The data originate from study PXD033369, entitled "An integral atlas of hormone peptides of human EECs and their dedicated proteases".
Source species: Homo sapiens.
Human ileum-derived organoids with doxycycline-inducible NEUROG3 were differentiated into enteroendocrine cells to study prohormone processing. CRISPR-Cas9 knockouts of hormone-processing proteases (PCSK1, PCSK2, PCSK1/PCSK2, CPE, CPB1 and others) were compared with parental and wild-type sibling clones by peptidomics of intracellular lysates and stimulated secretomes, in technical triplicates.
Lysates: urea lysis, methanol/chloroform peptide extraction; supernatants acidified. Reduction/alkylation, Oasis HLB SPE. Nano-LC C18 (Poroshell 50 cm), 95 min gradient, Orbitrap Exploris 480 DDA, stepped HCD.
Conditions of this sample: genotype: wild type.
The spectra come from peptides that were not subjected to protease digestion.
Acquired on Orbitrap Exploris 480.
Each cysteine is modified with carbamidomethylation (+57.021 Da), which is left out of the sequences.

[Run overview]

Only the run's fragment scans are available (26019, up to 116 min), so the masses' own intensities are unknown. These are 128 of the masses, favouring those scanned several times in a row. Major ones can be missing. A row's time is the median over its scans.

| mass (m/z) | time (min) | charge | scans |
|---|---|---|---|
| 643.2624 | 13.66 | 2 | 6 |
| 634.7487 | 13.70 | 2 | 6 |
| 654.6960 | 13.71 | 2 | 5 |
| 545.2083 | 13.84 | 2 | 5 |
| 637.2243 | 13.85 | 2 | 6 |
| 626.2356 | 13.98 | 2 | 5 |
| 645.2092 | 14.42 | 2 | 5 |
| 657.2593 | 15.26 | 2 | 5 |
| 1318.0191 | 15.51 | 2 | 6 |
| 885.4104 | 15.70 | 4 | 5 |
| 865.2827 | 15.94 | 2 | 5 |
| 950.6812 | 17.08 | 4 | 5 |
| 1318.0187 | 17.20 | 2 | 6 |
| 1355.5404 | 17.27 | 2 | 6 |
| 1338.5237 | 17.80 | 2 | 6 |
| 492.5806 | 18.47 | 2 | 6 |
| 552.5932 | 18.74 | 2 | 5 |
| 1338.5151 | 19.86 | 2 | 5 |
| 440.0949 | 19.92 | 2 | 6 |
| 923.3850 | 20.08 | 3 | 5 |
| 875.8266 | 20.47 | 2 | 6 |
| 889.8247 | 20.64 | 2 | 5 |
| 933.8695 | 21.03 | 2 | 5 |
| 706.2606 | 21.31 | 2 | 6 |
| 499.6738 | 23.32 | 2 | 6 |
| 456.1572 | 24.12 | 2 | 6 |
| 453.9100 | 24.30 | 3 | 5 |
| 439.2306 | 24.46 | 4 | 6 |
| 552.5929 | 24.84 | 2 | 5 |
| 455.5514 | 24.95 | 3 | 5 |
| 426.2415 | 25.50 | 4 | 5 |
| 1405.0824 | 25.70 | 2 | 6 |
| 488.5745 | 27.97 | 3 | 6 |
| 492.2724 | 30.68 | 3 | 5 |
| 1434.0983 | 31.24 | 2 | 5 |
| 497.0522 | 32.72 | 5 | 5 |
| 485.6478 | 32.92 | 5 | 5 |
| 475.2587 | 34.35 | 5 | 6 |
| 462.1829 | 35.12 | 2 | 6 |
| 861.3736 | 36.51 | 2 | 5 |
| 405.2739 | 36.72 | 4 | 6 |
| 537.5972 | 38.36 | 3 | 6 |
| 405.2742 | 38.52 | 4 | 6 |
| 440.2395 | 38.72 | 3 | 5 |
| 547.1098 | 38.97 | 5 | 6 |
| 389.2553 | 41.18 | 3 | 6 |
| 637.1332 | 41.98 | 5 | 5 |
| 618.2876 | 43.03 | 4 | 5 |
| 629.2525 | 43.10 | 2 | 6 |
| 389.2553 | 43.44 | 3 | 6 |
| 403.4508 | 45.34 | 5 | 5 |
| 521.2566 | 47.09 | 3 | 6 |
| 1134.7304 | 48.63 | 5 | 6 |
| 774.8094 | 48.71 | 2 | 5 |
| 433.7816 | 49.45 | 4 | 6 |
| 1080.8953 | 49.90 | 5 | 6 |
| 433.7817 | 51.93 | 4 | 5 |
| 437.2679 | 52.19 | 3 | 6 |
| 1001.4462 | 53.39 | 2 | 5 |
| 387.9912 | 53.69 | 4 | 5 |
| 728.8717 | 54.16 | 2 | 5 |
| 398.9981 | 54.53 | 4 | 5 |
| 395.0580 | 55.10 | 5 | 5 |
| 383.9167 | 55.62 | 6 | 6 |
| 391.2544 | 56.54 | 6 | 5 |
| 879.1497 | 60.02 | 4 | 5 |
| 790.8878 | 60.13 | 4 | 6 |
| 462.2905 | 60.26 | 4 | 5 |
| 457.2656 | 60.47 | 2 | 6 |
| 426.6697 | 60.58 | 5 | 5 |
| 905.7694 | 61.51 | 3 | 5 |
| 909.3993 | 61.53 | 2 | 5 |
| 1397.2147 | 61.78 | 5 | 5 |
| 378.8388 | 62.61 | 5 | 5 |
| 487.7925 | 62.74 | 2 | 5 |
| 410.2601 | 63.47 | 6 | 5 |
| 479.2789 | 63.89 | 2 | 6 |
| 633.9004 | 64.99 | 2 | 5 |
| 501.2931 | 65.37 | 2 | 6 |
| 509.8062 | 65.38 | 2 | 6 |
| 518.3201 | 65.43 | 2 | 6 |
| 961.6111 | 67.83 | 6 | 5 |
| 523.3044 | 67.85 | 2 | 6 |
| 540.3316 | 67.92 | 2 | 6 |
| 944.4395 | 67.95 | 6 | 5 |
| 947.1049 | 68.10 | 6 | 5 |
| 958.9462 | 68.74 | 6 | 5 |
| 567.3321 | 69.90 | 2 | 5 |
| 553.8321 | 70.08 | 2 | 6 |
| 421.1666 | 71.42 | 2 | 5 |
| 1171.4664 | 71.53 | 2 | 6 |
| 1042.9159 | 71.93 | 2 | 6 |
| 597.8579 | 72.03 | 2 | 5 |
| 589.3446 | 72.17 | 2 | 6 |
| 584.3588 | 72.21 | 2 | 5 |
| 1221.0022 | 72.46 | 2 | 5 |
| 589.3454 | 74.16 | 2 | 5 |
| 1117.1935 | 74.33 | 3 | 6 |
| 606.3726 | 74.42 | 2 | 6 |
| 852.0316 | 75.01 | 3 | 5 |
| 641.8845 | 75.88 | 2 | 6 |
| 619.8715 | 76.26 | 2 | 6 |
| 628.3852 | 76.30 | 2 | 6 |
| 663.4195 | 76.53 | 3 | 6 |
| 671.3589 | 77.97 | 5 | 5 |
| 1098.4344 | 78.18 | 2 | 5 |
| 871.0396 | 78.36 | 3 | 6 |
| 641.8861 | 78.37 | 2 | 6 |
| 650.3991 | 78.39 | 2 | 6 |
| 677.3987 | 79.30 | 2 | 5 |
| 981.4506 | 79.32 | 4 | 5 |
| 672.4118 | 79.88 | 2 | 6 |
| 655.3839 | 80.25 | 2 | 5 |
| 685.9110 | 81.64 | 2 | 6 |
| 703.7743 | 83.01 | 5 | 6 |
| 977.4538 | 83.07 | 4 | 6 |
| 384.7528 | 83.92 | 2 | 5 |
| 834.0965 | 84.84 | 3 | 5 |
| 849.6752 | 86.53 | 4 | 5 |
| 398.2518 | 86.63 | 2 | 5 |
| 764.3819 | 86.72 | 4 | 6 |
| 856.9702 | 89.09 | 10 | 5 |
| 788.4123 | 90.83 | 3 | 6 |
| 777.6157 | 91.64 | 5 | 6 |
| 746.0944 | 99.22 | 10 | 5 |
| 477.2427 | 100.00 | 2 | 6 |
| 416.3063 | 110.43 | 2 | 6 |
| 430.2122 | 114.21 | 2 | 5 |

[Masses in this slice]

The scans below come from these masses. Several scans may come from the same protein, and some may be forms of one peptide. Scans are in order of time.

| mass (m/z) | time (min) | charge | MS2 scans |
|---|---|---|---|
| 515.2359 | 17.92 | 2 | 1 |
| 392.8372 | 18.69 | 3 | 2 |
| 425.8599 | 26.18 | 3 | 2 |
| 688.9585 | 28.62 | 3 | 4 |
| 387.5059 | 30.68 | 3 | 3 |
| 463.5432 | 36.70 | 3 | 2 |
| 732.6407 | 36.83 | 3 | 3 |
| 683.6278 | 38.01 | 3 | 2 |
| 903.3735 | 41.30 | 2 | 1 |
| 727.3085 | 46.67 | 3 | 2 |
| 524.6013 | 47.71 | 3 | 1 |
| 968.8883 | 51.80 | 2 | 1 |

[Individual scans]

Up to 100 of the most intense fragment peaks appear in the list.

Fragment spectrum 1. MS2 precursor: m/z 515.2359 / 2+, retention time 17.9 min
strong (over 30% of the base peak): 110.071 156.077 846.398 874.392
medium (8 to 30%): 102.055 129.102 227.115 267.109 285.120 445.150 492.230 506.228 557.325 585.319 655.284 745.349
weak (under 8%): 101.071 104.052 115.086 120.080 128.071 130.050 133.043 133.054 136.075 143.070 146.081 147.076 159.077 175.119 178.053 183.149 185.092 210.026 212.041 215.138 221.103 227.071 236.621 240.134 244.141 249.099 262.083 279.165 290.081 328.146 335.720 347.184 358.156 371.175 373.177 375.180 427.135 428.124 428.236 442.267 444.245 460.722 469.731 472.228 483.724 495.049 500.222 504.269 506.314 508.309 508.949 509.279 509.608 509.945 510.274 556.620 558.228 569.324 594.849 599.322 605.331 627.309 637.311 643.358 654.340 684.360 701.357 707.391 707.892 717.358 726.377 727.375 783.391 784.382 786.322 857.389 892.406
Top candidate: SRMPICEH
Confidence in the match: high
Other contenders: none in contention
From: Serine protease inhibitor Kazal-type 4 (SPINK4, O60575)
Fragment matches: 102.055: imm E, 104.052: imm M, 110.071: imm H, 133.043: imm C(cam), 156.077: y1, 227.115: b2-NH3, 236.621: b4 2+, 244.141: b2, 262.083: int(CE-CO), 267.109: y2-H2O, 285.120: y2, 290.081: int(CE), 328.146: y5 2+, 347.184: a3, 358.156: b3-NH3, 371.175: int(PIC), 373.177: b6 2+, 375.180: b3, 427.135: y3-H2O, 445.150: y3, 472.228: b4, 506.228: precursor-H2O 2+, 557.325: a5, 558.228: y4, 585.319: b5, 655.284: y5, 717.358: a6, 745.349: b6, 786.322: y6, 846.398: a7, 874.392: b7

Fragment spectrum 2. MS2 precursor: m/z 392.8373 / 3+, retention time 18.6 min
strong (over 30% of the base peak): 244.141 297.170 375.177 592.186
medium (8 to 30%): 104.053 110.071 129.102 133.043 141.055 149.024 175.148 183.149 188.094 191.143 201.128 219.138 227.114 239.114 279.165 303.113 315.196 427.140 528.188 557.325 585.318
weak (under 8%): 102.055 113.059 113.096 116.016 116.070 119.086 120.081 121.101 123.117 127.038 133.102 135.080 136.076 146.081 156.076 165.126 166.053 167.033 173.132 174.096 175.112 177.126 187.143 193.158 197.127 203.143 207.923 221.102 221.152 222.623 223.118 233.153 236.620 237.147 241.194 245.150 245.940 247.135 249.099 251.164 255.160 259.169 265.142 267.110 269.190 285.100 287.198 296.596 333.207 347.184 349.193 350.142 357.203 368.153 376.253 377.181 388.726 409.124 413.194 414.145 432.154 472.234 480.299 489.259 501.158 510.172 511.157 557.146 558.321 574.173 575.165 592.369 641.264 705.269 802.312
Relative to scan 1, this peptide measures about 147.03 Da heavier. Shared peaks include scan 1's b2, b3, b4, b4 2+ and b5. Moved by the same mass: that scan's y1 to 303.113 (y2 here), y2 to 432.154 (y3 here), y3 to 592.186 (y4 here), y4 to 705.269 (y5 here).
Top candidate: SRMPICEHM[+15.9949]
Confidence in the match: high
Other contenders: none in contention
From: Serine protease inhibitor Kazal-type 4 (SPINK4, O60575)
Fragment matches: 102.055: imm E, 104.053: imm M, 110.071: imm H, 133.043: imm C(cam), 166.053: y1, 188.094: b3 2+, 227.114: b2-NH3, 236.620: b4 2+, 239.114: y2-CH4SO, 244.141: b2, 249.099: int(EH-H2O), 267.110: int(EH), 285.100: y2-H2O, 296.596: y4 2+, 303.113: y2, 347.184: a3, 368.153: y3-CH4SO, 375.177: b3, 414.145: y3-H2O, 427.140: int(CEH), 432.154: y3, 472.234: b4, 528.188: y4-CH4SO, 557.325: a5, 574.173: y4-H2O, 585.318: b5, 592.186: y4, 705.269: y5

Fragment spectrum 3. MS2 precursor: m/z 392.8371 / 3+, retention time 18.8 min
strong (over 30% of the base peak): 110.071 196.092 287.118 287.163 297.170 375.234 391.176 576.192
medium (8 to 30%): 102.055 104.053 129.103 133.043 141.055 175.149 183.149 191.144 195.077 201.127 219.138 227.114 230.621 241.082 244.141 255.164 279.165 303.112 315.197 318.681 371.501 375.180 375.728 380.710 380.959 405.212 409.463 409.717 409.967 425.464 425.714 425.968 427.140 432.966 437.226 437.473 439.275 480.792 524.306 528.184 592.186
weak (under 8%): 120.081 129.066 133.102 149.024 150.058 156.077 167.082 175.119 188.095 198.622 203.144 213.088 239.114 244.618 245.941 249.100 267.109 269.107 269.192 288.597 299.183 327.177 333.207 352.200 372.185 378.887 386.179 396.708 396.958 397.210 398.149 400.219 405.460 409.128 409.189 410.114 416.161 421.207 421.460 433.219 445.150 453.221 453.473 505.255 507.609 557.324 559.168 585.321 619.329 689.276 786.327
Top candidate: SRM[+15.9949]PICEHM
Confidence in the match: high
Other contenders: none in contention
From: Serine protease inhibitor Kazal-type 4 (SPINK4, O60575)
Fragment matches: 102.055: imm E, 104.053: imm M, 110.071: imm H, 133.043: imm C(cam), 150.058: y1, 196.092: b3 2+, 227.114: b2-NH3, 244.141: b2, 244.618: b4 2+, 269.107: y2-H2O, 287.118: y2, 288.597: y4 2+, 327.177: b3-CH4SO, 391.176: b3, 398.149: y3-H2O, 409.128: int(CEH-H2O), 416.161: y3, 427.140: int(CEH), 576.192: y4, 689.276: y5, 786.327: y6

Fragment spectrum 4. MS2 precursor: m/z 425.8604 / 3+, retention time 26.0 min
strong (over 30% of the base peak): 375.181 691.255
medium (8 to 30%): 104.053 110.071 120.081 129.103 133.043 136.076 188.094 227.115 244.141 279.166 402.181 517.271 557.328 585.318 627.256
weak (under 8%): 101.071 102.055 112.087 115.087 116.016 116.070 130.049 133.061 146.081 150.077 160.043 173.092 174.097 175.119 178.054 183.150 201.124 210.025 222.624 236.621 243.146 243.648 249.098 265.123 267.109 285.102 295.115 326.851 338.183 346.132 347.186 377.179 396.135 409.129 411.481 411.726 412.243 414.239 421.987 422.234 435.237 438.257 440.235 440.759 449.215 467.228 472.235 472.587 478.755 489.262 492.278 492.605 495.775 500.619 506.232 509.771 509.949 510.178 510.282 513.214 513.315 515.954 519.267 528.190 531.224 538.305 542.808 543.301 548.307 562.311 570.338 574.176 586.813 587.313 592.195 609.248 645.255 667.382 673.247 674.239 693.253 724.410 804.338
Compared with scan 2, this peptide measures about 99.07 Da heavier. Shared peaks include that scan's b2, b3, b3 2+, b4, b4 2+ and b5. Moved by the same mass, divided by the ion's charge: scan 2's y1 to 265.123 (y2 here), y2 to 402.181 (y3 here), y3 to 531.224 (y4 here), y4 to 691.255 (y5 here), y4 2+ to 346.132 (y5 2+ here).
Top candidate: SRMPICEHM[+15.9949]V
Confidence in the match: high
Other contenders: none in contention
From: Serine protease inhibitor Kazal-type 4 (SPINK4, O60575)
Fragment matches: 102.055: imm E, 104.053: imm M, 110.071: imm H, 112.087: imm R-NH3, 133.043: imm C(cam), 188.094: b3 2+, 201.124: y2-CH4SO, 227.115: b2-NH3, 236.621: b4 2+, 244.141: b2, 249.098: int(EH-H2O), 265.123: y2, 267.109: int(EH), 285.102: int(HM[+15.9949]), 338.183: y3-CH4SO, 346.132: y5 2+, 347.186: a3, 375.181: b3, 402.181: y3, 467.228: y4-CH4SO, 472.235: b4, 506.232: b8 2+, 513.214: y4-H2O, 531.224: y4, 574.176: int(CEHM[+15.9949]), 585.318: b5, 627.256: y5-CH4SO, 673.247: y5-H2O, 691.255: y5, 804.338: y6

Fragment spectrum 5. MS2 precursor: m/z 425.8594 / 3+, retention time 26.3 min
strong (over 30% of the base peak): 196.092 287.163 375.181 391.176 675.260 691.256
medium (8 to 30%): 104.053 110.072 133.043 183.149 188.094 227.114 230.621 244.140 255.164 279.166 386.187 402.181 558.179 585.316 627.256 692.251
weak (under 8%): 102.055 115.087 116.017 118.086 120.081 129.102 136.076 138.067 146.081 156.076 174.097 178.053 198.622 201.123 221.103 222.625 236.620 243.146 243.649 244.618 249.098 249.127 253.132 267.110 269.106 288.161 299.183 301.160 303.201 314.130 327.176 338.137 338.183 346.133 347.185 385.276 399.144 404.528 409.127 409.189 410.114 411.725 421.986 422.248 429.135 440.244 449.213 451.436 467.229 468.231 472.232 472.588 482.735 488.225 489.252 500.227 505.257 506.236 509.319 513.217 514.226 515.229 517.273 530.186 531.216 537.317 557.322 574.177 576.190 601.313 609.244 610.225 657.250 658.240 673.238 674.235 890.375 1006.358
Compared with scan 3, the neutral mass is about 99.07 Da heavier. The peaks in common include that scan's b2, b3, b3 2+ and b4 2+. Shifted by that mass, divided by the ion's charge: that scan's y1 to 249.127 (y2 here), y2 to 386.187 (y3 here), y3 to 515.229 (y4 here), y4 to 675.260 (y5 here), y4 2+ to 338.137 (y5 2+ here).
Top candidate: SRM[+15.9949]PICEHMV
Confidence in the match: high
Other contenders: none in contention
From: Serine protease inhibitor Kazal-type 4 (SPINK4, O60575)
Fragment matches: 102.055: imm E, 104.053: imm M, 110.072: imm H, 118.086: y1, 133.043: imm C(cam), 196.092: b3 2+, 227.114: b2-NH3, 244.140: b2, 244.618: b4 2+, 249.127: y2, 301.160: b5 2+, 327.176: b3-CH4SO, 338.137: y5 2+, 386.187: y3, 391.176: b3, 404.528: precursor-CH4SO 3+, 488.225: b4, 514.226: b8 2+, 515.229: y4, 537.317: b5-CH4SO, 558.179: int(CEHM), 601.313: b5, 657.250: y5-H2O, 675.260: y5

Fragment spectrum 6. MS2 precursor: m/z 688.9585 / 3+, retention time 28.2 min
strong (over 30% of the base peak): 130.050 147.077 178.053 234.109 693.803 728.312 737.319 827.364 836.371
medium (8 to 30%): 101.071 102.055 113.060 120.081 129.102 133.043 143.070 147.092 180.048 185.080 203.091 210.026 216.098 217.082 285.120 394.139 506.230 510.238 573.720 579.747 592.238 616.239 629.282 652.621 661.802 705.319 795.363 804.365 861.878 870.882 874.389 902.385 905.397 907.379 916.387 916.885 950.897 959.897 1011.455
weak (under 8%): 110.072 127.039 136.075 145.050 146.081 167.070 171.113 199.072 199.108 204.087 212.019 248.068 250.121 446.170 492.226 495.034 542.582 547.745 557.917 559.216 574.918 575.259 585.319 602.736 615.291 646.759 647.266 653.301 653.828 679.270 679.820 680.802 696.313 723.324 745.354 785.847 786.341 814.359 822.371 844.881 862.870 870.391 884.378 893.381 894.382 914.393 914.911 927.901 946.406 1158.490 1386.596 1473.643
Compared with scan 1, this peptide measures about 1035.40 Da heavier. Recurring here: that scan's b5, b6 and b7.
Top candidate: SRMPICEHM[+15.9949]VESPTCSQ
Confidence in the match: high
Other contenders: none in contention
From: Serine protease inhibitor Kazal-type 4 (SPINK4, O60575)
Fragment matches: 101.071: imm Q, 102.055: imm E, 110.072: imm H, 130.050: y1-NH3, 133.043: imm C(cam), 147.077: y1, 171.113: int(PT-CO), 199.108: int(PT), 216.098: y2-H2O, 217.082: y2-NH3, 234.109: y2, 248.068: int(CS), 394.139: y3, 446.170: int(SPTC), 506.230: b8 2+, 579.747: b9 2+, 585.319: b5, 592.238: y5, 629.282: b10 2+, 679.270: y6, 693.803: b11 2+, 737.319: b12 2+, 745.354: b6, 785.847: b13 2+, 827.364: b14-H2O 2+, 836.371: b14 2+, 874.389: b7, 907.379: y8, 916.387: b15 2+, 916.885: b15 2+ 13C, 950.897: b16-H2O 2+, 959.897: b16 2+, 1011.455: b8, 1158.490: b9, 1386.596: b11, 1473.643: b12

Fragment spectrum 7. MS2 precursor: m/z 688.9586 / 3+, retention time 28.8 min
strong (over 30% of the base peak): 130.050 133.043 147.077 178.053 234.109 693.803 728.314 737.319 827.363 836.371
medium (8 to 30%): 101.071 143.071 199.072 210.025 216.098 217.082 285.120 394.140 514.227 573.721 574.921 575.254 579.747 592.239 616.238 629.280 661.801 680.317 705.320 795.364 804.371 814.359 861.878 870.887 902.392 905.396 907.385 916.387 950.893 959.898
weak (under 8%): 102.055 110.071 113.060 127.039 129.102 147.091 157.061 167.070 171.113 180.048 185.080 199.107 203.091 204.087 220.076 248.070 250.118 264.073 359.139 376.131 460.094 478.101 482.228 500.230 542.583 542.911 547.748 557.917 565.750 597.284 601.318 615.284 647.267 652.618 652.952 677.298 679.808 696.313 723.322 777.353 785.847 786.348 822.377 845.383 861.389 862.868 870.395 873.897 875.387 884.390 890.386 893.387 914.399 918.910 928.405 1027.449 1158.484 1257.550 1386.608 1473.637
The same precursor as scan 6. A modification may sit on another residue here, which would move the fragments between the two sites. Shared peaks include scan 6's b14 2+, b15 2+, b16 2+, y1, y2, y3, y5 and y8.
Top candidate: SRM[+15.9949]PICEHMVESPTCSQ
Confidence in the match: high
Other contenders: none in contention
From: Serine protease inhibitor Kazal-type 4 (SPINK4, O60575)
Fragment matches: 101.071: imm Q, 102.055: imm E, 110.071: imm H, 130.050: y1-NH3, 133.043: imm C(cam), 147.077: y1, 171.113: int(PT-CO), 199.107: int(PT), 216.098: y2-H2O, 217.082: y2-NH3, 220.076: int(CS-CO), 234.109: y2, 248.070: int(CS), 359.139: int(PTC), 376.131: y3-H2O, 394.140: y3, 514.227: b8 2+, 579.747: b9 2+, 592.239: y5, 601.318: b5, 629.280: b10 2+, 693.803: b11 2+, 728.314: b12-H2O 2+, 737.319: b12 2+, 785.847: b13 2+, 786.348: b13 2+ 13C, 827.363: b14-H2O 2+, 836.371: b14 2+, 890.386: b7, 907.385: y8, 916.387: b15 2+, 950.893: b16-H2O 2+, 959.898: b16 2+, 1027.449: b8, 1158.484: b9, 1257.550: b10, 1386.608: b11, 1473.637: b12

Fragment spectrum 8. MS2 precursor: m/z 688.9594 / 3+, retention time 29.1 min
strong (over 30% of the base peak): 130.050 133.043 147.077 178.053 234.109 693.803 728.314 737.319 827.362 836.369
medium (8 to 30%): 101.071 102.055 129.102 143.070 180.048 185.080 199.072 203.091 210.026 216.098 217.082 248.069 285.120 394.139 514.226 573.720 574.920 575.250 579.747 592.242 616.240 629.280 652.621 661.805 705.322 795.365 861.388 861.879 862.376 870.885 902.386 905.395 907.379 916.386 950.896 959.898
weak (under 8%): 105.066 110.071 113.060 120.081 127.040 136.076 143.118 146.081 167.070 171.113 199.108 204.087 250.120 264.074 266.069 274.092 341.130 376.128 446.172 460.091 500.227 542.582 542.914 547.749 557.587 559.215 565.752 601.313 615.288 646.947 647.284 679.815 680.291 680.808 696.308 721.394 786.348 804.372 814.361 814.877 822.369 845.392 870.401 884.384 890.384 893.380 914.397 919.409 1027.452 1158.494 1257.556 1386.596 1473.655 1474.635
The same precursor as scan 7 and at about the same time. Recurring here: that scan's b14 2+, b15 2+, b16 2+, y1, y2, y3, y5 and y8.
Top candidate: SRM[+15.9949]PICEHMVESPTCSQ
Confidence in the match: high
Other contenders: none in contention
From: Serine protease inhibitor Kazal-type 4 (SPINK4, O60575)
Fragment matches: 101.071: imm Q, 102.055: imm E, 110.071: imm H, 130.050: y1-NH3, 133.043: imm C(cam), 147.077: y1, 171.113: int(PT-CO), 199.108: int(PT), 216.098: y2-H2O, 217.082: y2-NH3, 234.109: y2, 248.069: int(CS), 376.128: y3-H2O, 394.139: y3, 446.172: int(SPTC), 514.226: b8 2+, 579.747: b9 2+, 592.242: y5, 601.313: b5, 629.280: b10 2+, 693.803: b11 2+, 728.314: b12-H2O 2+, 737.319: b12 2+, 827.362: b14-H2O 2+, 836.369: b14 2+, 890.384: b7, 907.379: y8, 916.386: b15 2+, 950.896: b16-H2O 2+, 959.898: b16 2+, 1027.452: b8, 1158.494: b9, 1257.556: b10, 1386.596: b11

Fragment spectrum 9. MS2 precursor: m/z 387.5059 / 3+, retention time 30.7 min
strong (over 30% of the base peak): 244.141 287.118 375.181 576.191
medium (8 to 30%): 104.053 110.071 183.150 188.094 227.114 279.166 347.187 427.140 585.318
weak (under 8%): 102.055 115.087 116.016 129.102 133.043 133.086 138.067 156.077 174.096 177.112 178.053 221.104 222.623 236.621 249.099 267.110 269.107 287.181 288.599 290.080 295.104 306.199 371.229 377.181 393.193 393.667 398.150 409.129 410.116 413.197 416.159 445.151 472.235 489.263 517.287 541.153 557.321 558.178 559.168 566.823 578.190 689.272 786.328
Compared with scan 3, the neutral mass is about 15.99 Da lighter. Recurring here: scan 3's b2, y2, y3, y4, y4 2+, y5 and y6. Moved by the same mass, divided by the ion's charge: scan 3's b3 to 375.181, b3 2+ to 188.094, b4 2+ to 236.621.
Top candidate: SRMPICEHM
Confidence in the match: high
Other contenders: none in contention
From: Serine protease inhibitor Kazal-type 4 (SPINK4, O60575)
Fragment matches: 102.055: imm E, 104.053: imm M, 110.071: imm H, 133.043: imm C(cam), 188.094: b3 2+, 227.114: b2-NH3, 236.621: b4 2+, 244.141: b2, 249.099: int(EH-H2O), 267.110: int(EH), 269.107: y2-H2O, 287.118: y2, 288.599: y4 2+, 290.080: int(CE), 347.187: a3, 375.181: b3, 393.667: y6 2+, 398.150: y3-H2O, 409.129: int(CEH-H2O), 416.159: y3, 427.140: int(CEH), 472.235: b4, 557.321: a5, 558.178: y4-H2O, 576.191: y4, 585.318: b5, 689.272: y5, 786.328: y6

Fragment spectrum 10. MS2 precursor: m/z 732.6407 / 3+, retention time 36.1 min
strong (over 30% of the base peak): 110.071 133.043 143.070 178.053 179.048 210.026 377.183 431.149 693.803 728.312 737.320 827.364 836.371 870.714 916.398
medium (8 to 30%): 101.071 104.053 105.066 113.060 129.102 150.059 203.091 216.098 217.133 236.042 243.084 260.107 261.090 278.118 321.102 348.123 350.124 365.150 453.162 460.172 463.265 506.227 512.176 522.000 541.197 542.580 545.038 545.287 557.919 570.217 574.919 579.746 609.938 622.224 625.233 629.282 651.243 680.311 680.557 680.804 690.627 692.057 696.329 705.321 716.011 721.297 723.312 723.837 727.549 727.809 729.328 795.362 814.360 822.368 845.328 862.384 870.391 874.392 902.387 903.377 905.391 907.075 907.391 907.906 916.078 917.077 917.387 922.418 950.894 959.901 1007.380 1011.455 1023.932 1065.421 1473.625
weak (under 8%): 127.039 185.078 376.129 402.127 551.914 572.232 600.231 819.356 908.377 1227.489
Against scan 8, the neutral mass is about 131.04 Da heavier. Shared peaks include that scan's b9 2+, b10 2+, b11 2+, b12 2+, b14 2+ and b16 2+. Moved by the same mass: that scan's y1 to 278.118 (y2 here), y2 to 365.150 (y3 here).
Top candidate: SRMPICEHM[+15.9949]VESPTCSQM
Confidence in the match: high
Other contenders: none in contention
From: Serine protease inhibitor Kazal-type 4 (SPINK4, O60575)
Fragment matches: 101.071: imm Q, 104.053: imm M, 110.071: imm H, 133.043: imm C(cam), 150.059: y1, 260.107: y2-H2O, 261.090: y2-NH3, 278.118: y2, 348.123: y3-NH3, 365.150: y3, 376.129: int(CSQ), 506.227: b8 2+, 579.746: b9 2+, 629.282: b10 2+, 693.803: b11 2+, 737.320: b12 2+, 827.364: b14-H2O 2+, 836.371: b14 2+, 874.392: b7, 950.894: b16-H2O 2+, 959.901: b16 2+, 1011.455: b8, 1023.932: b17 2+, 1473.625: b12

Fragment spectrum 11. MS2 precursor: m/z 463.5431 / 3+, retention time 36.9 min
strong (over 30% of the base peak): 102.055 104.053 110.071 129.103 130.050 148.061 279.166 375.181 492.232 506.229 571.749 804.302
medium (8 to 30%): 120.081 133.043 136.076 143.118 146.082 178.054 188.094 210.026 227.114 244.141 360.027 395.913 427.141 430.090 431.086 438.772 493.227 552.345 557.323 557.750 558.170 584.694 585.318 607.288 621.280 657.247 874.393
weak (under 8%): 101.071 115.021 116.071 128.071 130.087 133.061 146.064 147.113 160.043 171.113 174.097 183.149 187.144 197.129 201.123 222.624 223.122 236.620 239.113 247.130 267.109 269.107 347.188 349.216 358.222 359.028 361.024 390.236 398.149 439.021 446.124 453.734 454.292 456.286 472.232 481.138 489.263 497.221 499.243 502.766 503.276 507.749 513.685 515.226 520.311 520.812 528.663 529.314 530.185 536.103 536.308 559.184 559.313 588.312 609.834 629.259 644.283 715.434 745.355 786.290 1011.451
Relative to scan 9, the neutral mass is about 228.11 Da heavier. Shared peaks include scan 9's b2, b3, b3 2+, b4, b4 2+ and b5. Moved by the same mass: scan 9's y2 to 515.226 (y4 here), y4 to 804.302 (y6 here).
Top candidate: SRMPICEHMVE
Confidence in the match: high
Other contenders: none in contention
From: Serine protease inhibitor Kazal-type 4 (SPINK4, O60575)
Fragment matches: 102.055: imm E, 104.053: imm M, 110.071: imm H, 130.050: y1-H2O, 133.043: imm C(cam), 148.061: y1, 188.094: b3 2+, 227.114: b2-NH3, 236.620: b4 2+, 239.113: int(EH-CO), 244.141: b2, 247.130: y2, 267.109: int(EH), 269.107: int(HM), 347.188: a3, 375.181: b3, 398.149: int(EHM), 427.141: int(CEH), 472.232: b4, 497.221: y4-H2O, 506.229: b8 2+, 515.226: y4, 557.323: a5, 571.749: b9 2+, 585.318: b5, 621.280: b10 2+, 745.355: b6, 786.290: y6-H2O, 804.302: y6, 874.393: b7, 1011.451: b8

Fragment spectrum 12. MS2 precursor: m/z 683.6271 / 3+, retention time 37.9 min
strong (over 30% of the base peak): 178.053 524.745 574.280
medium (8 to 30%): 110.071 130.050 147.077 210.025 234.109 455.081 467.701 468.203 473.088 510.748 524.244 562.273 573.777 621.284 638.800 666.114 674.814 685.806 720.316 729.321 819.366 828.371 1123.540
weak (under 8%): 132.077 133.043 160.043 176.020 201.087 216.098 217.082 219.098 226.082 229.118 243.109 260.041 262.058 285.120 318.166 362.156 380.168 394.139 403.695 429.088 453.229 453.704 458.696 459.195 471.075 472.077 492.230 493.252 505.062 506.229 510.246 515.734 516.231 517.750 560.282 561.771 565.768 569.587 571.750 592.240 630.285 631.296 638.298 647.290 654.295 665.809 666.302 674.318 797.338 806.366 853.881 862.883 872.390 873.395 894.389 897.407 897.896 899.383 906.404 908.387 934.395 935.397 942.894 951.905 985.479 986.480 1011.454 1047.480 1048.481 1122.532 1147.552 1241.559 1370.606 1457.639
Relative to scan 6, this peptide measures about 15.99 Da lighter. Recurring here: scan 6's b8, b8 2+, y1, y2, y3 and y5. Shifted by that mass, divided by the ion's charge: scan 6's b9 2+ to 571.750, b10 2+ to 621.284, b11 to 1370.606, b11 2+ to 685.806, b12 to 1457.639.
Top candidate: SRMPICEHMVESPTCSQ
Confidence in the match: high
Other contenders: none in contention
From: Serine protease inhibitor Kazal-type 4 (SPINK4, O60575)
Fragment matches: 110.071: imm H, 130.050: y1-NH3, 133.043: imm C(cam), 147.077: y1, 216.098: y2-H2O, 217.082: y2-NH3, 234.109: y2, 394.139: y3, 506.229: b8 2+, 571.750: b9 2+, 592.240: y5, 621.284: b10 2+, 685.806: b11 2+, 720.316: b12-H2O 2+, 729.321: b12 2+, 819.366: b14-H2O 2+, 828.371: b14 2+, 899.383: b15-H2O 2+, 908.387: b15 2+, 942.894: b16-H2O 2+, 951.905: b16 2+, 1011.454: b8, 1241.559: b10, 1370.606: b11, 1457.639: b12
Probable second peptide in the scan: NQHLCGSHLVEA/2 at m/z 682.82, with 219.098: y2, 243.109: b2, 318.166: y3, 380.168: b3, 493.252: b4, 797.338: b7, 872.390: y8, 934.395: b8, 985.479: y9, 1047.480: b9, 1122.532: y10

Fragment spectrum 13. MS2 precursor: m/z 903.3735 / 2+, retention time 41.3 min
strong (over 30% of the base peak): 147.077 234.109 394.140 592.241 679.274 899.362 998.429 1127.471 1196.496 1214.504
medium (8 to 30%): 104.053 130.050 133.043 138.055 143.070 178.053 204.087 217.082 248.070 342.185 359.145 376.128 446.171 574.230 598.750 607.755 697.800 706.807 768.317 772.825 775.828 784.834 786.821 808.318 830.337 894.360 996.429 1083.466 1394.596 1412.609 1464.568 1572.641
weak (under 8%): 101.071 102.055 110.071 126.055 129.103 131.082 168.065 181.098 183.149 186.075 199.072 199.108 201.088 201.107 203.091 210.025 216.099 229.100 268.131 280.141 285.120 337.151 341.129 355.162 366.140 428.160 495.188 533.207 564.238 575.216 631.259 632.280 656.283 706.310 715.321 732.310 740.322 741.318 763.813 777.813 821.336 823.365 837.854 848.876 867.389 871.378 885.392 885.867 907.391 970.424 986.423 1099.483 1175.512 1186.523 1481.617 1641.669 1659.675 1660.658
Against scan 12, this peptide measures about 243.13 Da lighter. Recurring here: scan 12's y1, y2, y3 and y5. Shifted by that mass, divided by the ion's charge: that scan's b8 to 768.317 (b6 here), b10 to 998.429 (b8 here), b11 to 1127.471 (b9 here), b11 2+ to 564.238 (b9 2+ here), b12 to 1214.504 (b10 here).
Top candidate: MPICEHMVESPTCSQ
Confidence in the match: high
Other contenders: none in contention
From: Serine protease inhibitor Kazal-type 4 (SPINK4, O60575)
Fragment matches: 101.071: imm Q, 102.055: imm E, 104.053: imm M, 110.071: imm H, 130.050: y1-NH3, 133.043: imm C(cam), 147.077: y1, 181.098: int(PT-H2O), 199.108: int(PT), 201.107: a2, 216.099: y2-H2O, 217.082: y2-NH3, 229.100: b2, 234.109: y2, 248.070: int(CS), 342.185: b3, 376.128: y3-H2O, 394.140: y3, 446.171: int(SPTC), 495.188: y4, 564.238: b9 2+, 574.230: y5-H2O, 575.216: y5-NH3, 592.241: y5, 598.750: b10-H2O 2+, 607.755: b10 2+, 631.259: b5, 656.283: b11 2+, 679.274: y6, 697.800: b12-H2O 2+, 706.807: b12 2+, 740.322: a6, 768.317: b6, 777.813: b13-H2O 2+, 786.821: b13 2+, 808.318: y7, 821.336: b14-H2O 2+, 830.337: b14 2+, 837.854: y14 2+, 894.360: precursor-H2O 2+, 899.362: b7, 907.391: y8, 998.429: b8, 1099.483: a9, 1127.471: b9, 1196.496: b10-H2O, 1214.504: b10, 1394.596: b12-H2O, 1412.609: b12, 1464.568: y12, 1572.641: b13, 1641.669: b14-H2O, 1659.675: b14

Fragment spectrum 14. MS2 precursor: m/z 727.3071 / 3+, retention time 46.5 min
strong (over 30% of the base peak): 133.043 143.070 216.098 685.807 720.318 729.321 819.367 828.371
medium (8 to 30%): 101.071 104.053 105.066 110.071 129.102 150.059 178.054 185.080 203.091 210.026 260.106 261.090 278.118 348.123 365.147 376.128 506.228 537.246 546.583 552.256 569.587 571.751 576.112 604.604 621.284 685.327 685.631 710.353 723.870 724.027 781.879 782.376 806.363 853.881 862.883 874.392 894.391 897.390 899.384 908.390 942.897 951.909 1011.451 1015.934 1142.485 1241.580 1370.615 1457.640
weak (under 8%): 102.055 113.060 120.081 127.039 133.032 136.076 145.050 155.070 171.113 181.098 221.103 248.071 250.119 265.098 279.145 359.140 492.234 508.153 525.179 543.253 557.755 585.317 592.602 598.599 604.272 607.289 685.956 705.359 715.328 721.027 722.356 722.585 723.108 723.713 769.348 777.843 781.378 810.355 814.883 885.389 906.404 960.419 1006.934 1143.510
Relative to scan 10, the neutral mass is about 16.00 Da lighter. Recurring here: that scan's b7, b8, b8 2+, y1, y2 and y3. Moved by the same mass, divided by the ion's charge: that scan's b9 2+ to 571.751, b10 2+ to 621.284, b11 2+ to 685.807, b12 to 1457.640, b12 2+ to 729.321.
Top candidate: SRMPICEHMVESPTCSQM
Confidence in the match: high
Other contenders: none in contention
From: Serine protease inhibitor Kazal-type 4 (SPINK4, O60575)
Fragment matches: 101.071: imm Q, 102.055: imm E, 104.053: imm M, 110.071: imm H, 133.043: imm C(cam), 150.059: y1, 216.098: int(SQ), 248.071: int(CS), 260.106: y2-H2O, 261.090: y2-NH3, 278.118: y2, 348.123: y3-NH3, 359.140: int(PTC), 365.147: y3, 376.128: int(CSQ), 506.228: b8 2+, 508.153: y4-NH3, 525.179: y4, 571.751: b9 2+, 585.317: b5, 621.284: b10 2+, 685.807: b11 2+, 720.318: b12-H2O 2+, 729.321: b12 2+, 777.843: b13 2+, 819.367: b14-H2O 2+, 828.371: b14 2+, 874.392: b7, 899.384: b15-H2O 2+, 908.390: b15 2+, 942.897: b16-H2O 2+, 951.909: b16 2+, 1006.934: b17-H2O 2+, 1011.451: b8, 1015.934: b17 2+, 1142.485: b9, 1370.615: b11, 1457.640: b12

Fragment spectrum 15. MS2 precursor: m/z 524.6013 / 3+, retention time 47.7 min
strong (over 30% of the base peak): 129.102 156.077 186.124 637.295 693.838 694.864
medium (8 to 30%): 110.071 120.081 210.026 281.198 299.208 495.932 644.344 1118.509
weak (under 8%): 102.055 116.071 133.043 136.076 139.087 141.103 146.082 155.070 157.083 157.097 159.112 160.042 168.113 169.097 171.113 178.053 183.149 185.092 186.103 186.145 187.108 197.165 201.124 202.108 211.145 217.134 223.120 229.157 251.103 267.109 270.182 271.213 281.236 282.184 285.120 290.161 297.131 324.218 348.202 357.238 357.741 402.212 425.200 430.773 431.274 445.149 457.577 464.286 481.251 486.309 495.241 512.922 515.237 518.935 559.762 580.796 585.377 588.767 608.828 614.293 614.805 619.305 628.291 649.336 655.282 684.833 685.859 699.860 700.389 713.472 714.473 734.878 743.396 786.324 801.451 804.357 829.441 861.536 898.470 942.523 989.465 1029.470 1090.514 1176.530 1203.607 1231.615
Relative to scan 1, the neutral mass is about 542.32 Da heavier. Recurring here: scan 1's y1, y2, y3, y5 and y6. Moved by the same mass, divided by the ion's charge: scan 1's b6 2+ to 644.344 (b11 2+ here).
Top candidate: GKLPFSRMPICEH
Confidence in the match: high
Other contenders: none in contention
From: Serine protease inhibitor Kazal-type 4 (SPINK4, O60575)
Fragment matches: 102.055: imm E, 110.071: imm H, 120.081: imm F, 133.043: imm C(cam), 141.103: b3-H2O 2+, 156.077: y1, 168.113: b2-H2O, 169.097: b2-NH3, 183.149: int(LP-CO), 186.124: b2, 211.145: int(LP), 267.109: y2-H2O, 271.213: a3, 281.198: b3-H2O, 282.184: b3-NH3, 285.120: y2, 299.208: b3, 425.200: y10 3+, 445.149: y3, 486.309: int(KLPF), 515.237: y8 2+, 588.767: y9 2+, 619.305: int(PFSRM), 628.291: y10-H2O 2+, 637.295: y10 2+, 644.344: b11 2+, 655.282: y5, 684.833: y11-H2O 2+, 693.838: y11 2+, 699.860: b12-H2O 2+, 786.324: y6, 1029.470: y8, 1176.530: y9

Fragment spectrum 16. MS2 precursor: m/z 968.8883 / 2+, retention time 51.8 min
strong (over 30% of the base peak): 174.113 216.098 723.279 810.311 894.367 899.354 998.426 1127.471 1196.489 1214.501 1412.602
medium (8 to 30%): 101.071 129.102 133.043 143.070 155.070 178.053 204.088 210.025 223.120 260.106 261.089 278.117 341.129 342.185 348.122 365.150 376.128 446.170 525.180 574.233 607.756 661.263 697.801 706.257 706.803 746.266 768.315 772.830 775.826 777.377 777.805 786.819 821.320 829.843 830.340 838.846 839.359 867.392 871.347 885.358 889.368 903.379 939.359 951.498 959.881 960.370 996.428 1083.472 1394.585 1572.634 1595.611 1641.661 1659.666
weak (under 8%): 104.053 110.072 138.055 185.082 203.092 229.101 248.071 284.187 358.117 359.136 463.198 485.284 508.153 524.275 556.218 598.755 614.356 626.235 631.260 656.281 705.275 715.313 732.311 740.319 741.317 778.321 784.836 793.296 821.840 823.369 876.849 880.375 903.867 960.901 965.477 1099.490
Compared with scan 13, the neutral mass is about 131.03 Da heavier. The peaks in common include scan 13's b10 2+, b11 2+, b12, b12 2+, b13, b13 2+, b14 and b14 2+. Shifted by that mass: scan 13's y3 to 525.180 (y4 here), y5 to 723.279 (y6 here), y6 to 810.311 (y7 here), y7 to 939.359 (y8 here), y12 to 1595.611 (y13 here).
Top candidate: MPICEHMVESPTCSQM
Confidence in the match: high
Other contenders: none in contention
From: Serine protease inhibitor Kazal-type 4 (SPINK4, O60575)
Fragment matches: 101.071: imm Q, 104.053: imm M, 110.072: imm H, 133.043: imm C(cam), 216.098: int(SQ), 229.101: b2, 248.071: int(CS), 260.106: y2-H2O, 261.089: y2-NH3, 278.117: y2, 341.129: int(PTC-H2O), 342.185: b3, 348.122: y3-NH3, 358.117: int(CSQ-H2O), 359.136: int(PTC), 365.150: y3, 376.128: int(CSQ), 446.170: int(SPTC), 508.153: y4-NH3, 525.180: y4, 574.233: int(PTCSQ), 598.755: b10-H2O 2+, 607.756: b10 2+, 626.235: y5, 631.260: b5, 656.281: b11 2+, 697.801: b12-H2O 2+, 705.275: y6-H2O, 706.257: y6-NH3, 706.803: b12 2+, 723.279: y6, 740.319: a6, 768.315: b6, 786.819: b13 2+, 793.296: y7-NH3, 810.311: y7, 830.340: b14 2+, 885.358: b15-H2O 2+, 894.367: b15 2+, 899.354: b7, 903.379: y15 2+, 939.359: y8, 959.881: precursor-H2O 2+, 960.370: precursor-NH3 2+, 998.426: b8, 1127.471: b9, 1196.489: b10-H2O, 1214.501: b10, 1394.585: b12-H2O, 1412.602: b12, 1572.634: b13, 1595.611: y13, 1641.661: b14-H2O, 1659.666: b14

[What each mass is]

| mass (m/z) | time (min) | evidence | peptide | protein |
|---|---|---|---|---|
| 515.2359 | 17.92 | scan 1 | SRMPICEH | SPINK4 |
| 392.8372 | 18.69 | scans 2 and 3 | SRM[+15.9949]PICEHM | SPINK4 |
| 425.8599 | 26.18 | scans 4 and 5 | SRMPICEHM[+15.9949]V | SPINK4 |
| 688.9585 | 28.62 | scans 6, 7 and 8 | SRMPICEHM[+15.9949]VESPTCSQ | SPINK4 |
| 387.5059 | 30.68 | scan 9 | SRMPICEHM | SPINK4 |
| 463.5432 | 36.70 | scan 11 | SRMPICEHMVE | SPINK4 |
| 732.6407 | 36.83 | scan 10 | SRMPICEHM[+15.9949]VESPTCSQM | SPINK4 |
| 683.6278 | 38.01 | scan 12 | SRMPICEHMVESPTCSQ | SPINK4 |
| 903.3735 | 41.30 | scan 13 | MPICEHMVESPTCSQ | SPINK4 |
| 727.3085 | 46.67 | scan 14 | SRMPICEHMVESPTCSQM | SPINK4 |
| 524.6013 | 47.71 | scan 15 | GKLPFSRMPICEH | SPINK4 |
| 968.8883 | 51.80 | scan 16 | MPICEHMVESPTCSQM | SPINK4 |

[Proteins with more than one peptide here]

- Scans 1, 2, 3, 4, 5, 6, 7, 8, 9, 10, 11, 12, 13, 14, 15 and 16: 9 peptides of Serine protease inhibitor Kazal-type 4 (SPINK4, O60575). These scans cover residues 27-49 of its 86 residues.